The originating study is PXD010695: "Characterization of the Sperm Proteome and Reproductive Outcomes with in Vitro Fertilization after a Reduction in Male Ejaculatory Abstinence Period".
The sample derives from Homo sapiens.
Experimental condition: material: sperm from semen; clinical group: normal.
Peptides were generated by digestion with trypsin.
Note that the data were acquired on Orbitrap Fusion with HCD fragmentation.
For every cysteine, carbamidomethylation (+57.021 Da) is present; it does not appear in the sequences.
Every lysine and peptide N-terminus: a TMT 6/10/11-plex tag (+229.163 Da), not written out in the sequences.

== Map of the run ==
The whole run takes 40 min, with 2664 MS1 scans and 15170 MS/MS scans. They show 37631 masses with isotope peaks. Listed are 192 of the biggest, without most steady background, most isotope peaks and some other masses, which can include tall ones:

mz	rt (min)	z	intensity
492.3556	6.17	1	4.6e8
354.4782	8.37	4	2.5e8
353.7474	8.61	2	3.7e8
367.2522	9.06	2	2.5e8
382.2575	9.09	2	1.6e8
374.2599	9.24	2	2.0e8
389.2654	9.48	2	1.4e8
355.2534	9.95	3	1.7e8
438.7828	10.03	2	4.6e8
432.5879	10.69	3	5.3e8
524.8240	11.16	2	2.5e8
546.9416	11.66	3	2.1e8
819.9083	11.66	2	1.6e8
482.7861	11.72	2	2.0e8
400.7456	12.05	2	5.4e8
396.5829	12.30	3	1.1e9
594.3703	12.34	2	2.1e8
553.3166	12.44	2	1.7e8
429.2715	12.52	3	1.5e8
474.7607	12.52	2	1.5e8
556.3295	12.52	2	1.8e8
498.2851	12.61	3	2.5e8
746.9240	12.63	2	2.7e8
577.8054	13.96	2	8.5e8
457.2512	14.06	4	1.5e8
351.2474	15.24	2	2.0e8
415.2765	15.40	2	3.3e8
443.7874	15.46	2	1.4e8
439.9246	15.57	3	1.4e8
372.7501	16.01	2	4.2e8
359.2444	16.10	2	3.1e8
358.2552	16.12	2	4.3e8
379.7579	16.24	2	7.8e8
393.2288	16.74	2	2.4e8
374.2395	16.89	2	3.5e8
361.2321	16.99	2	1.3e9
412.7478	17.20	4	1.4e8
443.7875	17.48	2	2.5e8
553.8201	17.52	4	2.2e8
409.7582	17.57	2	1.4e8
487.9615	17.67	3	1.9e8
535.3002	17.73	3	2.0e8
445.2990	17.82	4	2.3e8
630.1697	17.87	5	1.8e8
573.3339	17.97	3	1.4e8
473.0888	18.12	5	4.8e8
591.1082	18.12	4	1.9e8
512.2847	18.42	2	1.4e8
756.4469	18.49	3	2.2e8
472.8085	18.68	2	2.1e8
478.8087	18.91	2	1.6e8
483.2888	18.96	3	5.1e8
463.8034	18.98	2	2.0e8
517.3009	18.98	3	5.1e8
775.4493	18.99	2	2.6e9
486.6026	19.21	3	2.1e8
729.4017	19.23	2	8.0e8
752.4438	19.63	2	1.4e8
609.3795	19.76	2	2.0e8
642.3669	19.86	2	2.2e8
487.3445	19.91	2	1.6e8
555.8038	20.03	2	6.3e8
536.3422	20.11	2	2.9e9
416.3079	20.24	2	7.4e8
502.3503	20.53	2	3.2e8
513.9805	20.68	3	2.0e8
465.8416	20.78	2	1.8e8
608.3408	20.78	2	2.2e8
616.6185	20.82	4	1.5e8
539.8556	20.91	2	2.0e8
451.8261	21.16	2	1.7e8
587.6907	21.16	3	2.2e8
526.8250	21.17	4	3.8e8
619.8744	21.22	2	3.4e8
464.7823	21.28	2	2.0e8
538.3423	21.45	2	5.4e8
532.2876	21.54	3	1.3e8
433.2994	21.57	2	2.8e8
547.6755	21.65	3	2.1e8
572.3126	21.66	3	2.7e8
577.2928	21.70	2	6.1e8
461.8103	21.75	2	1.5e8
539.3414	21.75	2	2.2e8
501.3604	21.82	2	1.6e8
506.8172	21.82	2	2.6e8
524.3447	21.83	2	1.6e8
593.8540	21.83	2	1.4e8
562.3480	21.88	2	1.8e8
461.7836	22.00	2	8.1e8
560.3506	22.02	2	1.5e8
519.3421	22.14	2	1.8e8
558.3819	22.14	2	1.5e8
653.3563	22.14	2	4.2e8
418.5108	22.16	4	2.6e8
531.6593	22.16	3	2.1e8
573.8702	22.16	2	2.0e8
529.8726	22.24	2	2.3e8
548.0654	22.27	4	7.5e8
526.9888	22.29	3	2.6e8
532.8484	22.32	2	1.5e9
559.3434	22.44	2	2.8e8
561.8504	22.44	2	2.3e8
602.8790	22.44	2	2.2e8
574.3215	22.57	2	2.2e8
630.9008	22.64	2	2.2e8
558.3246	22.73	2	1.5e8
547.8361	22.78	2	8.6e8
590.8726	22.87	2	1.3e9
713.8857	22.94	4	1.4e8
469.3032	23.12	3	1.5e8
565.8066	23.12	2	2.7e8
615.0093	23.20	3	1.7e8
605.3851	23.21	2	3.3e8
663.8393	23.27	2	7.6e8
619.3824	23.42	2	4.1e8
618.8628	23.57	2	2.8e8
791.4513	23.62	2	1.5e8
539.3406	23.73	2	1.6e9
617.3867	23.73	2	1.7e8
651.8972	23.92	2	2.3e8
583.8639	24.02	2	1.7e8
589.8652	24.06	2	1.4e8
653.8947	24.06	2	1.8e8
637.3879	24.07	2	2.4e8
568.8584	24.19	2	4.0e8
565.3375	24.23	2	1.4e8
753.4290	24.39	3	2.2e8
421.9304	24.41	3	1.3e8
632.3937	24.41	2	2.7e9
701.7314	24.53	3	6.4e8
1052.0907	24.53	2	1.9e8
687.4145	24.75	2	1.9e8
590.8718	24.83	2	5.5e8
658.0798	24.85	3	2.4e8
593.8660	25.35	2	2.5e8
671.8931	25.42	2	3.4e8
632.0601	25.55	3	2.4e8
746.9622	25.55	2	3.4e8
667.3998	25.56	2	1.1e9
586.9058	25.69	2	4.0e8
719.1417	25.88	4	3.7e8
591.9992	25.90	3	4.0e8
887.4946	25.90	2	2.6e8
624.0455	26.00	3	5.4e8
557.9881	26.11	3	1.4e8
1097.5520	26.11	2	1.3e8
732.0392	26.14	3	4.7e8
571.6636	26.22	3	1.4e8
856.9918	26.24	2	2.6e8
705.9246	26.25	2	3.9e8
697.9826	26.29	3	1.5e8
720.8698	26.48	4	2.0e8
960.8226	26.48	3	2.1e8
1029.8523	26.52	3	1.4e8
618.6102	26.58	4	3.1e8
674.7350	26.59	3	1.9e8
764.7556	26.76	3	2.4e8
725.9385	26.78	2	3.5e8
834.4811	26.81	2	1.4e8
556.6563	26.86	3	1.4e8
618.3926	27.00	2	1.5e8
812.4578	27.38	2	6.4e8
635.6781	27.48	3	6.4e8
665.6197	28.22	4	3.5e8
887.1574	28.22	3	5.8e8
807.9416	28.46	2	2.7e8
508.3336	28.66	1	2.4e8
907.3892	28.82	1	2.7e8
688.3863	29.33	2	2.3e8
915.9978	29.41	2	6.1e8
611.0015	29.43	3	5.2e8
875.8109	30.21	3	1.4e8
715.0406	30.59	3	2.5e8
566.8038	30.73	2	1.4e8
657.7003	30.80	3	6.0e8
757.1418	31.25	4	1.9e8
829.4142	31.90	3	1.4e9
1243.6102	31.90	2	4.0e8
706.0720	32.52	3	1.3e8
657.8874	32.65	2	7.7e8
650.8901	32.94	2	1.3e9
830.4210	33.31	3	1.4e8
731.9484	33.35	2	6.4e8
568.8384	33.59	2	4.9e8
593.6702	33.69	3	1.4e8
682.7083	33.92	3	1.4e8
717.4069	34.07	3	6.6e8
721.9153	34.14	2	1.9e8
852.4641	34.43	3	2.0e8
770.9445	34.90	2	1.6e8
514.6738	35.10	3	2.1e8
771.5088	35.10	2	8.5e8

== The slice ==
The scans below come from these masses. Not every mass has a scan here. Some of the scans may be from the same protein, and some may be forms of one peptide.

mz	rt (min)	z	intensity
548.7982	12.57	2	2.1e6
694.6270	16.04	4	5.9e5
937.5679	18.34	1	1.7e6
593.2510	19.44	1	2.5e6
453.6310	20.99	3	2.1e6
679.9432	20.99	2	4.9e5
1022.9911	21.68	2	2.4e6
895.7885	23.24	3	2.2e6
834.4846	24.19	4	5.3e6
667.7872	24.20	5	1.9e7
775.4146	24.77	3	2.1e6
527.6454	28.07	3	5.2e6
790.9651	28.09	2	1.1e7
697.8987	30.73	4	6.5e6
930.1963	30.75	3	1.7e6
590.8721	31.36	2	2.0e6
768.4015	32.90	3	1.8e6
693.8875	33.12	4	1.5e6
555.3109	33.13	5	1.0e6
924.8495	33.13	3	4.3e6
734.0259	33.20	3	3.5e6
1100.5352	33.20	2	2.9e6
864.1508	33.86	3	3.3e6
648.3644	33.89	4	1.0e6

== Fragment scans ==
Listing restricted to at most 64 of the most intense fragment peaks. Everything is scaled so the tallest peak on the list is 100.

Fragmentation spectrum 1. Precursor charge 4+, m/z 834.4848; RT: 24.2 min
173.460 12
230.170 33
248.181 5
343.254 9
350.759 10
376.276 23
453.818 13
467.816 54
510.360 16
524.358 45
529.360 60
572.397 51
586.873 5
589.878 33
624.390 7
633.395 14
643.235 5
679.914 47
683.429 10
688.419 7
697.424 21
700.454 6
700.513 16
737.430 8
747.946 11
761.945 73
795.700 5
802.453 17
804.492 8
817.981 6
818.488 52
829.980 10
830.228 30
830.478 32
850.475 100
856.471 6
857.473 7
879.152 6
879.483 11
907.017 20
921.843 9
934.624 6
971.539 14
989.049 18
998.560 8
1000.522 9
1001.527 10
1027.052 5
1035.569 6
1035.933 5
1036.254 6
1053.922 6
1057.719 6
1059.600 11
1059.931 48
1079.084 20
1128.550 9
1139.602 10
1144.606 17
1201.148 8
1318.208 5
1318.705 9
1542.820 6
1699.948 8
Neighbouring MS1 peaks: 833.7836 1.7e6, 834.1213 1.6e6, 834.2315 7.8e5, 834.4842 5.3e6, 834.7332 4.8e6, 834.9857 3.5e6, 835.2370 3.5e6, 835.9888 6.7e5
Peak annotations: 850.475 y10^2, 761.945 b9^2, 529.360 y5^2, 467.816 b4^2, 818.488 b10^2, 572.397 y3, 679.914 y7^2, 524.358 b5^2, 589.878 b6^2, 230.170 intact tag, 830.478 p-NH3^4 isotope, 830.228 p-NH3^4, 376.276 y1, 697.424 b8^2, 1079.084 y14^2, 907.017 y11^2, 989.049 b13^2, 1144.606 y15^2, 700.513 b2, 971.539 y12^2, 633.395 b7^2, 879.483 b16^3 isotope, 829.980 p-H2O^4, 350.759 b2^2, 1139.602 b15^2, 683.429 y4-NH3, 343.254 b1, 921.843 b17^3, 1201.148 y16^2, 737.430 y8^2, 1699.948 y10, 624.390 b7-H2O^2, 688.419 b8-H2O^2, 700.454 y4, 934.624 b4, 1035.569 y13^2, 879.152 b16^3, 1057.719 y5, 643.235 int PEDWD, 586.873 y6^2, 1027.052 y13-NH3^2
Call: IKPHLMSQELPEDWDKQPVK
Assignment confidence: very strong, 99%
Source protein: Protein disulfide-isomerase (P4HB, P07237)

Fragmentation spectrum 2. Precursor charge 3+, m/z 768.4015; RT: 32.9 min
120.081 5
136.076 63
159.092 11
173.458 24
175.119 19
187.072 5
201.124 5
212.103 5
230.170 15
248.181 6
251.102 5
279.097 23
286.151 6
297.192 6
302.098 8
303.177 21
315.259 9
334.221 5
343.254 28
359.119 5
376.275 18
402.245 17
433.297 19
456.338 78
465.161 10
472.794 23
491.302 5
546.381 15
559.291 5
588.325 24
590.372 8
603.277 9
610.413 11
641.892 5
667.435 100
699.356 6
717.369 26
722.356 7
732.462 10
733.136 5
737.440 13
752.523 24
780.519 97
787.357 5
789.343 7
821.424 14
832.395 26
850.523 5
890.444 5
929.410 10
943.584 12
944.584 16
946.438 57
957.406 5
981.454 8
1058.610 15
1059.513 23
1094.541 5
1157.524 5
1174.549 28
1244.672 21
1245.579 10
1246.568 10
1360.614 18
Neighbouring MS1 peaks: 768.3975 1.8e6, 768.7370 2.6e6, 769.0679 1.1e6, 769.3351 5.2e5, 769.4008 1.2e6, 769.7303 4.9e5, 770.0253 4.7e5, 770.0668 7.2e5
Peak annotations: 667.435 b5, 780.519 b6, 456.338 b2, 136.076 Y immonium, 946.438 y7, 1174.549 y9, 343.254 b1, 832.395 y6, 717.369 y5, 588.325 y4, 752.523 a6, 279.097 int YD, 1059.513 y8, 1244.672 b10, 303.177 y2, 175.119 y1, 1360.614 y11, 402.245 y3, 230.170 intact tag, 1058.610 b8, 943.584 b7, 159.092 W immonium, 610.413 b4, 929.410 y7-NH3, 465.161 int YDAD, 1245.579 y10, 603.277 int PGGIYD, 315.259 a1, 302.098 int DAD, 699.356 y5-H2O, 286.151 y2-NH3, 1157.524 y9-NH3, 187.072 int DA, 212.103 int PGG, 359.119 int NDE, 251.102 int YD-CO
Call: IIPGGIYDADLNDEWVQR
Assignment confidence: very strong, 99%
Source protein: Cystatin-S (CST4, P01036)

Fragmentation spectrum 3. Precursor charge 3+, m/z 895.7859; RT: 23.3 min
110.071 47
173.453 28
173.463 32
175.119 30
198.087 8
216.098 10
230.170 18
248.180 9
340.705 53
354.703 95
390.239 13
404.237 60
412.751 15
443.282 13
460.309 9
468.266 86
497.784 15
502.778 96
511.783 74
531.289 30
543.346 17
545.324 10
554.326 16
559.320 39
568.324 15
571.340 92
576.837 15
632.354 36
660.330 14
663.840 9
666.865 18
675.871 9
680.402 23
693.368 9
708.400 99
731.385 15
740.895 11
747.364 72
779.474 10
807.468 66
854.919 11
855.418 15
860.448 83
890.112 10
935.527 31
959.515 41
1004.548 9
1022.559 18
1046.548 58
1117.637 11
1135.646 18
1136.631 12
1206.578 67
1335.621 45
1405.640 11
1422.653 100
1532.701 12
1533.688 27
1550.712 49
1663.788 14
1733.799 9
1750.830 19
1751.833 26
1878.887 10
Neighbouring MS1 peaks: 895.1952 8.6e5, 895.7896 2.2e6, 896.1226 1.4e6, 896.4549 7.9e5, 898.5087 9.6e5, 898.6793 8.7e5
Peak annotations: 1422.653 y12, 708.400 b4, 502.778 b7-H2O^2, 354.703 b4^2, 571.340 b3, 468.266 b6^2, 860.448 y7, 511.783 b7^2, 747.364 y6, 1206.578 y10, 807.468 b5, 404.237 b5^2, 1046.548 y9, 1550.712 y13, 110.071 H immonium, 1335.621 y11, 959.515 y8, 559.320 b8-H2O^2, 632.354 b9^2, 935.527 b6, 175.119 y1, 531.289 y4, 1533.688 y13-NH3, 1751.833 y15 isotope, 680.402 a4, 1750.830 y15, 230.170 intact tag, 1022.559 b7, 666.865 b10-H2O^2, 1135.646 b8, 543.346 a3, 568.324 b8^2, 855.418 b13-NH3^2, 731.385 b11-H2O^2, 1663.788 y14, 660.330 y5, 443.282 b2, 1532.701 y13-H2O, 854.919 b13-H2O^2, 1117.637 b8-H2O, 779.474 a5, 1878.887 y16, 216.098 int QS, 890.112 p-NH3^3, 675.871 b10^2, 1004.548 b7-H2O, 1733.799 y15-NH3, 198.087 int QS-H2O
Call: VNQHVQSLQSECSVLSENLER
Assignment confidence: very strong, 99%
Source protein: Testis-specific serine kinase substrate (TSKS, Q9UJT2)

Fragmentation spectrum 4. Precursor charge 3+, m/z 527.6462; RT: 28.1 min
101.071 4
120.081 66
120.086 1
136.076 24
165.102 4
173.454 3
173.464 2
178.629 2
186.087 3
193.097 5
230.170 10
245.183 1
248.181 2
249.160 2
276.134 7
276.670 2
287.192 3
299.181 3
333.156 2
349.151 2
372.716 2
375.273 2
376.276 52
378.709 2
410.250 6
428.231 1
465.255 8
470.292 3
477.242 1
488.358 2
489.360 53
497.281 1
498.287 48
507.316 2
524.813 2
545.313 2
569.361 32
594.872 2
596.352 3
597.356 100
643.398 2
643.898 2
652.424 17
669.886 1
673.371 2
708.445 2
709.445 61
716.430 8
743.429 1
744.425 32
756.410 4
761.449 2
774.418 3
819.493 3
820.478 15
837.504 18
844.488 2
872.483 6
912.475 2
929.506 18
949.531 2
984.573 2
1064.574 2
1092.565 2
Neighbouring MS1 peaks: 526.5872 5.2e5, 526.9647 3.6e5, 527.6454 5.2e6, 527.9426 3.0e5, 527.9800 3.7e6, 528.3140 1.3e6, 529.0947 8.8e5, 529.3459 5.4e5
Peak annotations: 597.356 b4, 120.081 F immonium, 709.445 y4, 489.360 y2, 376.276 y1, 498.287 b3, 744.425 b5, 569.361 a4, 136.076 Y immonium, 929.506 b7, 837.504 y5, 652.424 y3, 820.478 y5-NH3, 230.170 intact tag, 716.430 a5, 276.134 int FQ, 872.483 b6, 101.071 Q immonium, 186.087 int QG, 470.292 a3, 287.192 b1, 333.156 int FQG, 1092.565 b8, 984.573 y6, 912.475 b7-NH3, 349.151 int QGY, 844.488 a6, 1064.574 a8, 245.183 y2^2
Call: GPNVFQGYLK
Assignment confidence: very strong, 99%
Source protein: Long-chain-fatty-acid--CoA ligase 1 (ACSL1, P33121)

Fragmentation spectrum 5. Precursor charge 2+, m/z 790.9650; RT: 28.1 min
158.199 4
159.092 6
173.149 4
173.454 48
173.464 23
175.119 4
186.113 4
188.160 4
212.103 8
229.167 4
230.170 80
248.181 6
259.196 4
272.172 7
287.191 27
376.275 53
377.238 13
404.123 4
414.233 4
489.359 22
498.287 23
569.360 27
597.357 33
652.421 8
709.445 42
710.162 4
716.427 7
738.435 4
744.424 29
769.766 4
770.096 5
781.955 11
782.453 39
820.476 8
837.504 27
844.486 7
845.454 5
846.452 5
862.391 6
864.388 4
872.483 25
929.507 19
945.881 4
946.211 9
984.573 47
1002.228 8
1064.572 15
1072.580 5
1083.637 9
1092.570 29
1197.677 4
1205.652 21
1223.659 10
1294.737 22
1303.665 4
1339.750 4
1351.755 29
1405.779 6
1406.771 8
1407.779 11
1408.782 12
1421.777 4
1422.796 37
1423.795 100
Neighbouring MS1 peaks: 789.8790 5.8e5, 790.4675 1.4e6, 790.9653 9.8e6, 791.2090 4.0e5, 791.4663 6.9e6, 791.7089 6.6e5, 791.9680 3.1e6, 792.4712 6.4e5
Same neutral mass as scan 4, at another charge and at about the same time. Recurring here: scan 4's b7, b8, y1, y2, y3, y4, y5 and y6.
Peak annotations: 230.170 intact tag, 376.275 y1, 984.573 y6, 709.445 y4, 782.453 p-NH3^2, 597.357 b4, 744.424 b5, 1092.570 b8, 837.504 y5, 287.191 b1, 569.360 a4, 872.483 b6, 498.287 b3, 489.359 y2, 1294.737 y9, 1205.652 b9, 929.507 b7, 1064.572 a8, 781.955 p-H2O^2, 1083.637 y7, 820.476 y5-NH3, 212.103 int PN, 652.421 y3, 844.486 a6, 716.427 a5, 1197.677 y8, 259.196 a1
Call: GPNVFQGYLK
Assignment confidence: very strong, 99%
Source protein: Long-chain-fatty-acid--CoA ligase 1 (ACSL1, P33121)

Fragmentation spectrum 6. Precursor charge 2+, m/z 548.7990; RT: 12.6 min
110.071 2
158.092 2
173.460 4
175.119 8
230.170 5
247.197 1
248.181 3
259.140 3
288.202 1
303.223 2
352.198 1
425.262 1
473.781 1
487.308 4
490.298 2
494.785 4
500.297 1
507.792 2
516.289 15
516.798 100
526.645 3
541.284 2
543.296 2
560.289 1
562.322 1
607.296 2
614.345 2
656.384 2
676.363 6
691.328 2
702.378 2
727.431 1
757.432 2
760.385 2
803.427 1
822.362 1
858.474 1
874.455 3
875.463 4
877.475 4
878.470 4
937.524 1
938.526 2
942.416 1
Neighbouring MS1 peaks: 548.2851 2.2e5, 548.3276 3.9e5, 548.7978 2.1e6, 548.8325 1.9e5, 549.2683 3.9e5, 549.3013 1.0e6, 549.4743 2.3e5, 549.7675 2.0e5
Peak annotations: 516.798 p-CH4SO^2, 175.119 y1, 230.170 intact tag, 259.140 y2-NH3, 490.298 y4, 656.384 b4-CH4SO, 757.432 b5-CH4SO, 607.296 b3, 543.296 b3-CH4SO, 702.378 b4-H2O, 303.223 a1, 158.092 y1-NH3, 803.427 b5-H2O, 858.474 b6-CH4SO
Call: TM(ox)ELTTR
Assignment confidence: strong, 90%
Source protein: Aquaporin-5 (AQP5, P55064)

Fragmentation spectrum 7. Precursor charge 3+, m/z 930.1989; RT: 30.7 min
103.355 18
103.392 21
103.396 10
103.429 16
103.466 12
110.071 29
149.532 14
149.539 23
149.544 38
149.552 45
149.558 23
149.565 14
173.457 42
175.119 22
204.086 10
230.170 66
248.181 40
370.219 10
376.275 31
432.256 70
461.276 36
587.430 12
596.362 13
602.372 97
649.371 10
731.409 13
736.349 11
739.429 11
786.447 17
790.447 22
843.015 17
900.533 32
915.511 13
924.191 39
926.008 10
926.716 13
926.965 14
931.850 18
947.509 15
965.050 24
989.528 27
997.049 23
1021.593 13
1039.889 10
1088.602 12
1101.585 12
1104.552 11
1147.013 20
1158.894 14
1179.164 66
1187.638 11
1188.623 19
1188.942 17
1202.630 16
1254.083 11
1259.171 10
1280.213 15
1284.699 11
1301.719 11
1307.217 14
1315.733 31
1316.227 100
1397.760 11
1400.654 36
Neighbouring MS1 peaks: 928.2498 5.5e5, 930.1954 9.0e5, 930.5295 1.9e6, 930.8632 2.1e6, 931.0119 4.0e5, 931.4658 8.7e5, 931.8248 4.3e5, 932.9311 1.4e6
Peak annotations: 432.256 y4, 230.170 intact tag, 1179.164 b14^2, 924.191 p-H2O^3, 900.533 b9^2, 989.528 y9, 965.050 b10^2, 175.119 y1, 843.015 b8^2, 1021.593 b11^2, 731.409 y11^2, 1101.585 y17^2, 587.430 b1, 1104.552 y10
Call: KYSIFTEKDEILSDVASR
Assignment confidence: strong, 90%
Source protein: Cysteine protease ATG4B (ATG4B, Q9Y4P1)

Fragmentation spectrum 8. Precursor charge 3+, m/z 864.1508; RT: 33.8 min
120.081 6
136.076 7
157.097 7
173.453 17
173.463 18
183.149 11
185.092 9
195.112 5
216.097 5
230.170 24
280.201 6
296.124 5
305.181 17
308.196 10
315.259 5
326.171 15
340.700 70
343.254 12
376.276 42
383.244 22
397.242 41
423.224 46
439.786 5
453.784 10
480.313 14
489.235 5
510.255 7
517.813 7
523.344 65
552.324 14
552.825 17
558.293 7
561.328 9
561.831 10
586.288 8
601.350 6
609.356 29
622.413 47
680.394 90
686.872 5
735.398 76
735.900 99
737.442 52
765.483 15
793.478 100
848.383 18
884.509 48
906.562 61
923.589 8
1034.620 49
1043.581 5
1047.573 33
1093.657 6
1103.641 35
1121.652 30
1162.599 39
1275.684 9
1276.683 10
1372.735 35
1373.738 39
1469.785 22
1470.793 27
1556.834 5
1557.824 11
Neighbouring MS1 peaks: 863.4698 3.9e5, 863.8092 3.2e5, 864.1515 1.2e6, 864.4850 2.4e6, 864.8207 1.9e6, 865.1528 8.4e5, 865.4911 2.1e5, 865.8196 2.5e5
Peak annotations: 793.478 b5, 735.900 y10^2 isotope, 680.394 b4, 735.398 y10^2, 340.700 b4^2, 523.344 y2, 906.562 b6, 737.442 y4, 1034.620 b7, 884.509 y5, 622.413 y3, 423.224 int PPID, 376.276 y1, 397.242 b5^2, 1162.599 y7, 1373.738 y9 isotope, 1103.641 b8-H2O, 1372.735 y9, 1047.573 y6, 1121.652 b8, 609.356 b3, 1470.793 y10 isotope, 230.170 intact tag, 1469.785 y10, 552.825 b8-H2O^2 isotope, 305.181 b3^2, 765.483 a5, 326.171 int PID, 480.313 b2, 552.324 b8-H2O^2, 343.254 b1, 453.784 b6^2, 1276.683 y8 isotope, 561.831 b8^2 isotope, 308.196 int PPI, 561.328 b8^2, 1275.684 y8, 185.092 int SP, 586.288 int PPIDY, 157.097 int SP-CO, 136.076 Y immonium, 517.813 b7^2, 1093.657 a8, 120.081 F immonium, 1556.834 y11, 216.097 int QS, 195.112 int PP, 686.872 y9^2, 315.259 a1, 489.235 int PIDY
Call: IHEAIIQSPPIDYFDVFK
Assignment confidence: very strong, 99%
Source protein: Damage-control phosphatase ARMT1 (ARMT1, Q9H993)

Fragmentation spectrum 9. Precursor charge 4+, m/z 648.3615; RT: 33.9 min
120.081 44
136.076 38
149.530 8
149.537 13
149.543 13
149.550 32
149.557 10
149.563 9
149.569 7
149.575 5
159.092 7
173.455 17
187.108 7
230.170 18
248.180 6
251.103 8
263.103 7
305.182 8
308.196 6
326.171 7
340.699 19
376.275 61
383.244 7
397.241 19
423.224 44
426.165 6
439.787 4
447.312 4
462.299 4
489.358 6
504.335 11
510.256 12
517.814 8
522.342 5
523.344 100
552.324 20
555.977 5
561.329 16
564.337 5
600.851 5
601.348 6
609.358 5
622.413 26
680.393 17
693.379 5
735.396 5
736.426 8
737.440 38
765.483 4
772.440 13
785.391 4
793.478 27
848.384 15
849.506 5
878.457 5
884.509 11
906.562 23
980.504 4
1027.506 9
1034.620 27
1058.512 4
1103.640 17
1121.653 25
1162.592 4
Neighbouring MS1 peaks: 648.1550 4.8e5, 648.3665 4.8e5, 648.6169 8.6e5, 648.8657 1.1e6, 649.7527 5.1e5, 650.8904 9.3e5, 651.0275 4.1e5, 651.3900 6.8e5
The same neutral mass as scan 8, in a different charge state and at about the same time. Shared peaks include that scan's b8^2, y1, y2, y3, y4, y5, y7 and y10^2.
Peak annotations: 523.344 y2, 376.275 y1, 120.081 F immonium, 423.224 int PPID, 737.440 y4, 136.076 Y immonium, 793.478 b5, 1034.620 b7, 622.413 y3, 1121.653 b8, 906.562 b6, 552.324 b8-H2O^2, 397.241 b5^2, 340.699 b4^2, 230.170 intact tag, 1103.640 b8-H2O, 680.393 b4, 561.329 b8^2, 772.440 b12^2, 884.509 y5, 517.814 b7^2, 305.182 b3^2, 326.171 int PID, 263.103 int FD, 308.196 int PPI, 601.348 b9-NH3^2, 426.165 int DYF, 609.358 b3, 600.851 b9-H2O^2, 735.396 y10^2, 462.299 b2-H2O, 1162.592 y7, 765.483 a5
Call: IHEAIIQSPPIDYFDVFK
Assignment confidence: very strong, 99%
Source protein: Damage-control phosphatase ARMT1 (ARMT1, Q9H993)

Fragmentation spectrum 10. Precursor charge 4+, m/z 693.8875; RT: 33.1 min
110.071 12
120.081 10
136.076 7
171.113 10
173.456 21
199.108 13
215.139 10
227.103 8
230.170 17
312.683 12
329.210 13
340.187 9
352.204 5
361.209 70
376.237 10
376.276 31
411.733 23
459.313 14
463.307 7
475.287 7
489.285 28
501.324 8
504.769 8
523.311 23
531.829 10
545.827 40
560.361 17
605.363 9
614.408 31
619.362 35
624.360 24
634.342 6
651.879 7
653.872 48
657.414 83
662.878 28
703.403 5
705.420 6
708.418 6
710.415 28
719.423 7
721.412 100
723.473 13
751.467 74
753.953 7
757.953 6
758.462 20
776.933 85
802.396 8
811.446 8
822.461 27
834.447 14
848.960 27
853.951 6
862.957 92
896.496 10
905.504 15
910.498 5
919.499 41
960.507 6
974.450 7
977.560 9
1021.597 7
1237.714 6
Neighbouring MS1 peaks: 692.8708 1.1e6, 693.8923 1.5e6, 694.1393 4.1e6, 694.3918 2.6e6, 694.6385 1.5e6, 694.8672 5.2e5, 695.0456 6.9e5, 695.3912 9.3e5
Peak annotations: 721.412 y4, 862.957 b14^2, 776.933 b12^2, 657.414 y4-CH4SO, 751.467 b5, 361.209 y4^2, 653.872 b10-H2O^2, 919.499 b15^2, 545.827 b8^2, 619.362 b9^2, 614.408 b4, 376.276 y1, 710.415 b11-H2O^2, 489.285 b7^2, 662.878 b10^2, 822.461 y5, 624.360 y3, 411.733 y5^2, 523.311 y2, 758.462 y5-CH4SO, 560.361 y3-CH4SO, 230.170 intact tag, 459.313 y2-CH4SO, 834.447 b13^2, 723.473 a5, 329.210 y4-CH4SO^2, 199.108 int TP, 110.071 H immonium, 312.683 y3^2, 215.139 int IT, 120.081 F immonium, 376.237 b5^2, 171.113 int GL, 340.187 int PEL, 977.560 b7, 501.324 b3, 227.103 int PE, 719.423 b11^2, 853.951 b14-H2O^2, 1237.714 b9, 703.403 y4-H2O, 352.204 y4-H2O^2, 910.498 b15-H2O^2
Call: GITLHPELFSIDN(deam)GLLTPTM(ox)K
Assignment confidence: very strong, 98%
Source protein: Long-chain-fatty-acid--CoA ligase 1 (ACSL1, P33121)

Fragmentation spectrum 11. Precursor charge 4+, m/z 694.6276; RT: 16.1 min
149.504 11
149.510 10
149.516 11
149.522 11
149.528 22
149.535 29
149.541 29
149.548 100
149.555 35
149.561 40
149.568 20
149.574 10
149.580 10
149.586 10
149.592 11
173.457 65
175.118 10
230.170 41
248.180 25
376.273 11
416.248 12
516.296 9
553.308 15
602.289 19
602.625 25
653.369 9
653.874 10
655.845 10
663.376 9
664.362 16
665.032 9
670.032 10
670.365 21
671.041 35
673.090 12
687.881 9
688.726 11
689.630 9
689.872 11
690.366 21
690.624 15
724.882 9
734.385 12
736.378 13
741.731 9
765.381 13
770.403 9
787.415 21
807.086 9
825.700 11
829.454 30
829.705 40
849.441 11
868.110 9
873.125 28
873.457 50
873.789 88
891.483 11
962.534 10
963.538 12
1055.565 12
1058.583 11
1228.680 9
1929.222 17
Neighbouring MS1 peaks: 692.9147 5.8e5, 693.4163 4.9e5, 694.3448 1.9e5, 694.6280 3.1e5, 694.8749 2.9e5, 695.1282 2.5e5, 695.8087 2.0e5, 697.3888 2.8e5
Peak annotations: nothing assigned
Call: unknown

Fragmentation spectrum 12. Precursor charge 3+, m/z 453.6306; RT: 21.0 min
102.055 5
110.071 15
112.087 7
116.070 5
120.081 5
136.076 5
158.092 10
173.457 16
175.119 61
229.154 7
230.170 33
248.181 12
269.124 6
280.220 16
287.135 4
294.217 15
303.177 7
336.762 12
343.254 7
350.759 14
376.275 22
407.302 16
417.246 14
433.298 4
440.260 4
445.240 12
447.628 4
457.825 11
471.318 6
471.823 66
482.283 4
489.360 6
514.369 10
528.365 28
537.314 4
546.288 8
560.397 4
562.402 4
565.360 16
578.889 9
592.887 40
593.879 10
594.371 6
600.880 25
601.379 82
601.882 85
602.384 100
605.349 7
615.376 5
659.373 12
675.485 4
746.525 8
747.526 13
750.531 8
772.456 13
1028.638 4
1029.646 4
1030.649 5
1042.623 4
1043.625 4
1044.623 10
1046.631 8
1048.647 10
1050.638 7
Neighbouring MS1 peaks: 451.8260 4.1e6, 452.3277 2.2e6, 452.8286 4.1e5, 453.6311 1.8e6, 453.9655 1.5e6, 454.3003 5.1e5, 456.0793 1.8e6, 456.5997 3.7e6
Peak annotations: 471.823 b4^2, 175.119 y1, 592.887 b6^2, 230.170 intact tag, 528.365 b5^2, 407.302 b3^2, 294.217 b1^2, 350.759 b2^2, 417.246 y3, 772.456 y6, 659.373 y5, 158.092 y1-NH3, 546.288 y4, 112.087 R-NH3 immonium, 102.055 E immonium, 447.628 p-H2O^3, 287.135 y2-NH3
Call: KILELER
Assignment confidence: very strong, 99%
Source protein: Testis-specific serine kinase substrate (TSKS, Q9UJT2)

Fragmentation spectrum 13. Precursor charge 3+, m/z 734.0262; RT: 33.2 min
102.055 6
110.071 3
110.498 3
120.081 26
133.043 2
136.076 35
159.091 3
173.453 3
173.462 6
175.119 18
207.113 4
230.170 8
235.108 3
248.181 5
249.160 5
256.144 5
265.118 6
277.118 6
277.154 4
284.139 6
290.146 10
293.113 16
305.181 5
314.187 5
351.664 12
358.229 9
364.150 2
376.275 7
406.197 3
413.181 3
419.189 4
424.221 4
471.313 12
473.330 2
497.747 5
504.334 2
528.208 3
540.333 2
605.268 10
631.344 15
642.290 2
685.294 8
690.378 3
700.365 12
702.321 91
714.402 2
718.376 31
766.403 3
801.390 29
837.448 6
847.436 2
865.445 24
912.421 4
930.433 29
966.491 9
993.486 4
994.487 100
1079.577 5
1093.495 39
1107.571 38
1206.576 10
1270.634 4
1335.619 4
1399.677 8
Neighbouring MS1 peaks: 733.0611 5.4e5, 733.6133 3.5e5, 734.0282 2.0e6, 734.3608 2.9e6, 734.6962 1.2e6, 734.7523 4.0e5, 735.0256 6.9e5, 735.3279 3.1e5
Peak annotations: 994.487 b6, 702.321 y5, 1093.495 y8, 1107.571 b7, 136.076 Y immonium, 718.376 b4, 930.433 y7, 801.390 y6, 120.081 F immonium, 865.445 b5, 175.119 y1, 293.113 int YE, 631.344 b3, 700.365 b4-H2O, 351.664 y5^2, 471.313 b2, 605.268 y4, 290.146 y2, 1206.576 y9, 966.491 a6, 358.229 b1, 685.294 y5-NH3, 1399.677 b9, 230.170 intact tag, 284.139 int PW, 277.118 int FE, 102.055 E immonium, 837.448 a5, 265.118 int YE-CO, 249.160 int IY-CO, 256.144 int PW-CO, 1079.577 a7, 912.421 y7-H2O, 1270.634 b8, 277.154 int IY, 207.113 int SF-CO, 419.189 y3, 1335.619 y10, 690.378 a4, 413.181 int PWE, 406.197 int EIY, 528.208 int PWED, 159.091 W immonium, 235.108 int SF, 364.150 int SFE, 847.436 b5-H2O, 133.043 C(cam) immonium
Call: QLCSFEIYEVPWEDR
Assignment confidence: very strong, 99%
Source protein: Cystatin-S (CST4, P01036)

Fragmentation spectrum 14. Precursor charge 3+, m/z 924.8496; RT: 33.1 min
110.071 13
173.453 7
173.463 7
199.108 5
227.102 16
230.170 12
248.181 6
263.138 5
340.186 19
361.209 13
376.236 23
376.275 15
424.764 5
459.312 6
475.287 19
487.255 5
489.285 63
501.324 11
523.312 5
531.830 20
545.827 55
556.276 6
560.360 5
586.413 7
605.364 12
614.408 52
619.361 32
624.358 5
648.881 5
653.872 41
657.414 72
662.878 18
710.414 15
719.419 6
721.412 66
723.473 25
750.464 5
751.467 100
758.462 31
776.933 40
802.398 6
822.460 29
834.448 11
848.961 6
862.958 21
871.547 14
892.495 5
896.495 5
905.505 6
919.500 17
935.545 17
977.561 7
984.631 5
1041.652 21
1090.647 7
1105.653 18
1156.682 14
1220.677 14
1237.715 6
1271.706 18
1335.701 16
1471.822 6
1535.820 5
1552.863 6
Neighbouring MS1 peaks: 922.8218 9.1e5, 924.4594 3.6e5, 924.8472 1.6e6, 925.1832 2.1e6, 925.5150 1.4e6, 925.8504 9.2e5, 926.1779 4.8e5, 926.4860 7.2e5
The same neutral mass as scan 10, in a different charge state and at about the same time. Shared peaks include that scan's b14^2, b15^2, y1, y2, y3, y4, y4^2 and y5.
Peak annotations: 751.467 b5, 657.414 y4-CH4SO, 721.412 y4, 489.285 b7^2, 545.827 b8^2, 614.408 b4, 653.872 b10-H2O^2, 776.933 b12^2, 619.361 b9^2, 758.462 y5-CH4SO, 822.460 y5, 723.473 a5, 376.236 b5^2, 1041.652 y8-CH4SO, 862.958 b14^2, 340.186 int PEL, 662.878 b10^2, 1105.653 y8, 1271.706 y10-CH4SO, 935.545 y6, 919.500 b15^2, 227.102 int PE, 1335.701 y10, 710.414 b11-H2O^2, 376.275 y1, 871.547 y6-CH4SO, 1156.682 y9-CH4SO, 1220.677 y9, 361.209 y4^2, 110.071 H immonium, 230.170 intact tag, 834.448 b13^2, 501.324 b3, 977.561 b7, 586.413 a4, 1090.647 b8, 1471.822 y12-CH4SO, 1237.715 b9, 1552.863 b12, 459.312 y2-CH4SO, 719.419 b11^2, 984.631 y7-CH4SO, 199.108 int TP, 1535.820 y12, 487.255 int PELF, 560.360 y3-CH4SO, 624.358 y3, 523.312 y2, 424.764 b6^2
Call: GITLHPELFSIDN(deam)GLLTPTM(ox)K
Assignment confidence: very strong, 99%
Source protein: Long-chain-fatty-acid--CoA ligase 1 (ACSL1, P33121)

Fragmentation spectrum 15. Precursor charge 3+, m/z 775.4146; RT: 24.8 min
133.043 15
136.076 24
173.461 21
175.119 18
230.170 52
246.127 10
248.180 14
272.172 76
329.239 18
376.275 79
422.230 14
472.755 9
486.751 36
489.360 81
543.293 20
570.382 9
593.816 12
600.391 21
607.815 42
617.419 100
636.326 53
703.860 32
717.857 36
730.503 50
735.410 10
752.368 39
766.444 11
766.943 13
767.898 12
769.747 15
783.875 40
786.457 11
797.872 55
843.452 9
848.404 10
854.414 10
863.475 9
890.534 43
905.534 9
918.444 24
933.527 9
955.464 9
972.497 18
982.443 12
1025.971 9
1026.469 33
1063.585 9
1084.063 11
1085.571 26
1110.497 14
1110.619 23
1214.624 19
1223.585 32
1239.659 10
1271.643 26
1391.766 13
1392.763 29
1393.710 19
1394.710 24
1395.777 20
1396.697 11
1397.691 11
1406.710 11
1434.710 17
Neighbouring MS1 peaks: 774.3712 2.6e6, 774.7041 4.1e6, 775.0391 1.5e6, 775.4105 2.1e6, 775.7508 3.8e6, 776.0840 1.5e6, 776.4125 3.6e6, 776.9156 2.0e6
Peak annotations: 617.419 y3, 489.360 y2, 376.275 y1, 797.872 b11^2, 636.326 b9^2, 230.170 intact tag, 730.503 y4, 890.534 y5, 607.815 b8^2, 486.751 b6^2, 717.857 b10^2, 1271.643 b9, 1085.571 b7, 136.076 Y immonium, 918.444 b13^2, 1110.619 y7, 600.391 y3-NH3, 543.293 b7^2, 1214.624 b8, 972.497 b6, 1434.710 b10, 133.043 C(cam) immonium, 769.747 p-NH3^3, 422.230 b5^2, 1406.710 a10, 1239.659 y8, 854.414 b12^2, 843.452 b5, 955.464 b6-NH3
Call: RQEAEELEGYCIQLK
Assignment confidence: very strong, 99%
Source protein: Testis-specific serine kinase substrate (TSKS, Q9UJT2)
Probable second peptide in the scan: VLQSEFCNAVR [z=2] - 175.119 y1, 570.382 b3, 786.457 b5, 933.527 b6, 982.443 y8, 1110.497 y9, 1223.585 y10

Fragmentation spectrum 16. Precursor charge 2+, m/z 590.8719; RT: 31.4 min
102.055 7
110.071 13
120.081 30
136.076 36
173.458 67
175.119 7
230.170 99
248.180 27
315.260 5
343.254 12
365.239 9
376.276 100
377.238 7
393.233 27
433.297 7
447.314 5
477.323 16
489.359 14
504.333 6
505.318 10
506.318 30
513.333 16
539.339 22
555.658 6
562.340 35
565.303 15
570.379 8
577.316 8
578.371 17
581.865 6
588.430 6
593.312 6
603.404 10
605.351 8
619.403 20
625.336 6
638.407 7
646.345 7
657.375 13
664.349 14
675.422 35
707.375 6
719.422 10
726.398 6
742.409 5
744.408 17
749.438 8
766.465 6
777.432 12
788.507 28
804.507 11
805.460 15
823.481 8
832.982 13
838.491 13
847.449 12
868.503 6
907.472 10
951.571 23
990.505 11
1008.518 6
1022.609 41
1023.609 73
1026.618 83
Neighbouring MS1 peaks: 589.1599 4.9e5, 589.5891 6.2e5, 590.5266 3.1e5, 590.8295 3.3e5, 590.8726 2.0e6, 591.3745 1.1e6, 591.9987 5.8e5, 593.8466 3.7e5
Peak annotations: nothing assigned
Call: unidentified

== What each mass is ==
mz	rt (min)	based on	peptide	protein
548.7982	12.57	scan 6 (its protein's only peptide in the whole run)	TM(ox)ELTTR	AQP5 (rests on one peptide)
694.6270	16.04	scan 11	unassigned	-
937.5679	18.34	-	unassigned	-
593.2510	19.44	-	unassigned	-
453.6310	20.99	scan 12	KILELER	TSKS
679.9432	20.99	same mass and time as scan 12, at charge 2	KILELER	TSKS
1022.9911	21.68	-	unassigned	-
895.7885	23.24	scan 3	VNQHVQSLQSECSVLSENLER	TSKS
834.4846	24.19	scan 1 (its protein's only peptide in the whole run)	IKPHLMSQELPEDWDKQPVK	P4HB (rests on one peptide)
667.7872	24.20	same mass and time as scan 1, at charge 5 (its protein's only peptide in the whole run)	IKPHLMSQELPEDWDKQPVK	P4HB (rests on one peptide)
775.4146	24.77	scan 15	RQEAEELEGYCIQLK	TSKS
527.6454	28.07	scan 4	GPNVFQGYLK	ACSL1
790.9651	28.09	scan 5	GPNVFQGYLK	ACSL1
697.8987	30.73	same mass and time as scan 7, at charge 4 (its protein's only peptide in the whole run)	KYSIFTEKDEILSDVASR	ATG4B (rests on one peptide)
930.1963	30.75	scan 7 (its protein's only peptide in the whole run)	KYSIFTEKDEILSDVASR	ATG4B (rests on one peptide)
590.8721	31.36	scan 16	unassigned	-
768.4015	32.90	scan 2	IIPGGIYDADLNDEWVQR	CST4
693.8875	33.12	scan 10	GITLHPELFSIDN(deam)GLLTPTM(ox)K	ACSL1
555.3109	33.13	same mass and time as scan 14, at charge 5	GITLHPELFSIDN(deam)GLLTPTM(ox)K	ACSL1
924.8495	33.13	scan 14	GITLHPELFSIDN(deam)GLLTPTM(ox)K	ACSL1
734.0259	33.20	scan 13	QLCSFEIYEVPWEDR	CST4
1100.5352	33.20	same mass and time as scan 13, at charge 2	QLCSFEIYEVPWEDR	CST4
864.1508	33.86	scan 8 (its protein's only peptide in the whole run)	IHEAIIQSPPIDYFDVFK	ARMT1 (rests on one peptide)
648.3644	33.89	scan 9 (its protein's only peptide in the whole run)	IHEAIIQSPPIDYFDVFK	ARMT1 (rests on one peptide)

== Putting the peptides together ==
- Scans 2 and 13: 2 peptides of Cystatin-S (CST4, P01036). These scans cover residues 29-46 and 116-130 of its 141 residues.
- Scans 3, 12 and 15: 3 peptides of Testis-specific serine kinase substrate (TSKS, Q9UJT2). These scans cover residues 157-177, 179-193 and 497-503 of its 592 residues.
- Scans 4, 5, 10 and 14: 2 peptides of Long-chain-fatty-acid--CoA ligase 1 (ACSL1, P33121). These scans cover residues 512-521 and 655-675 of its 698 residues.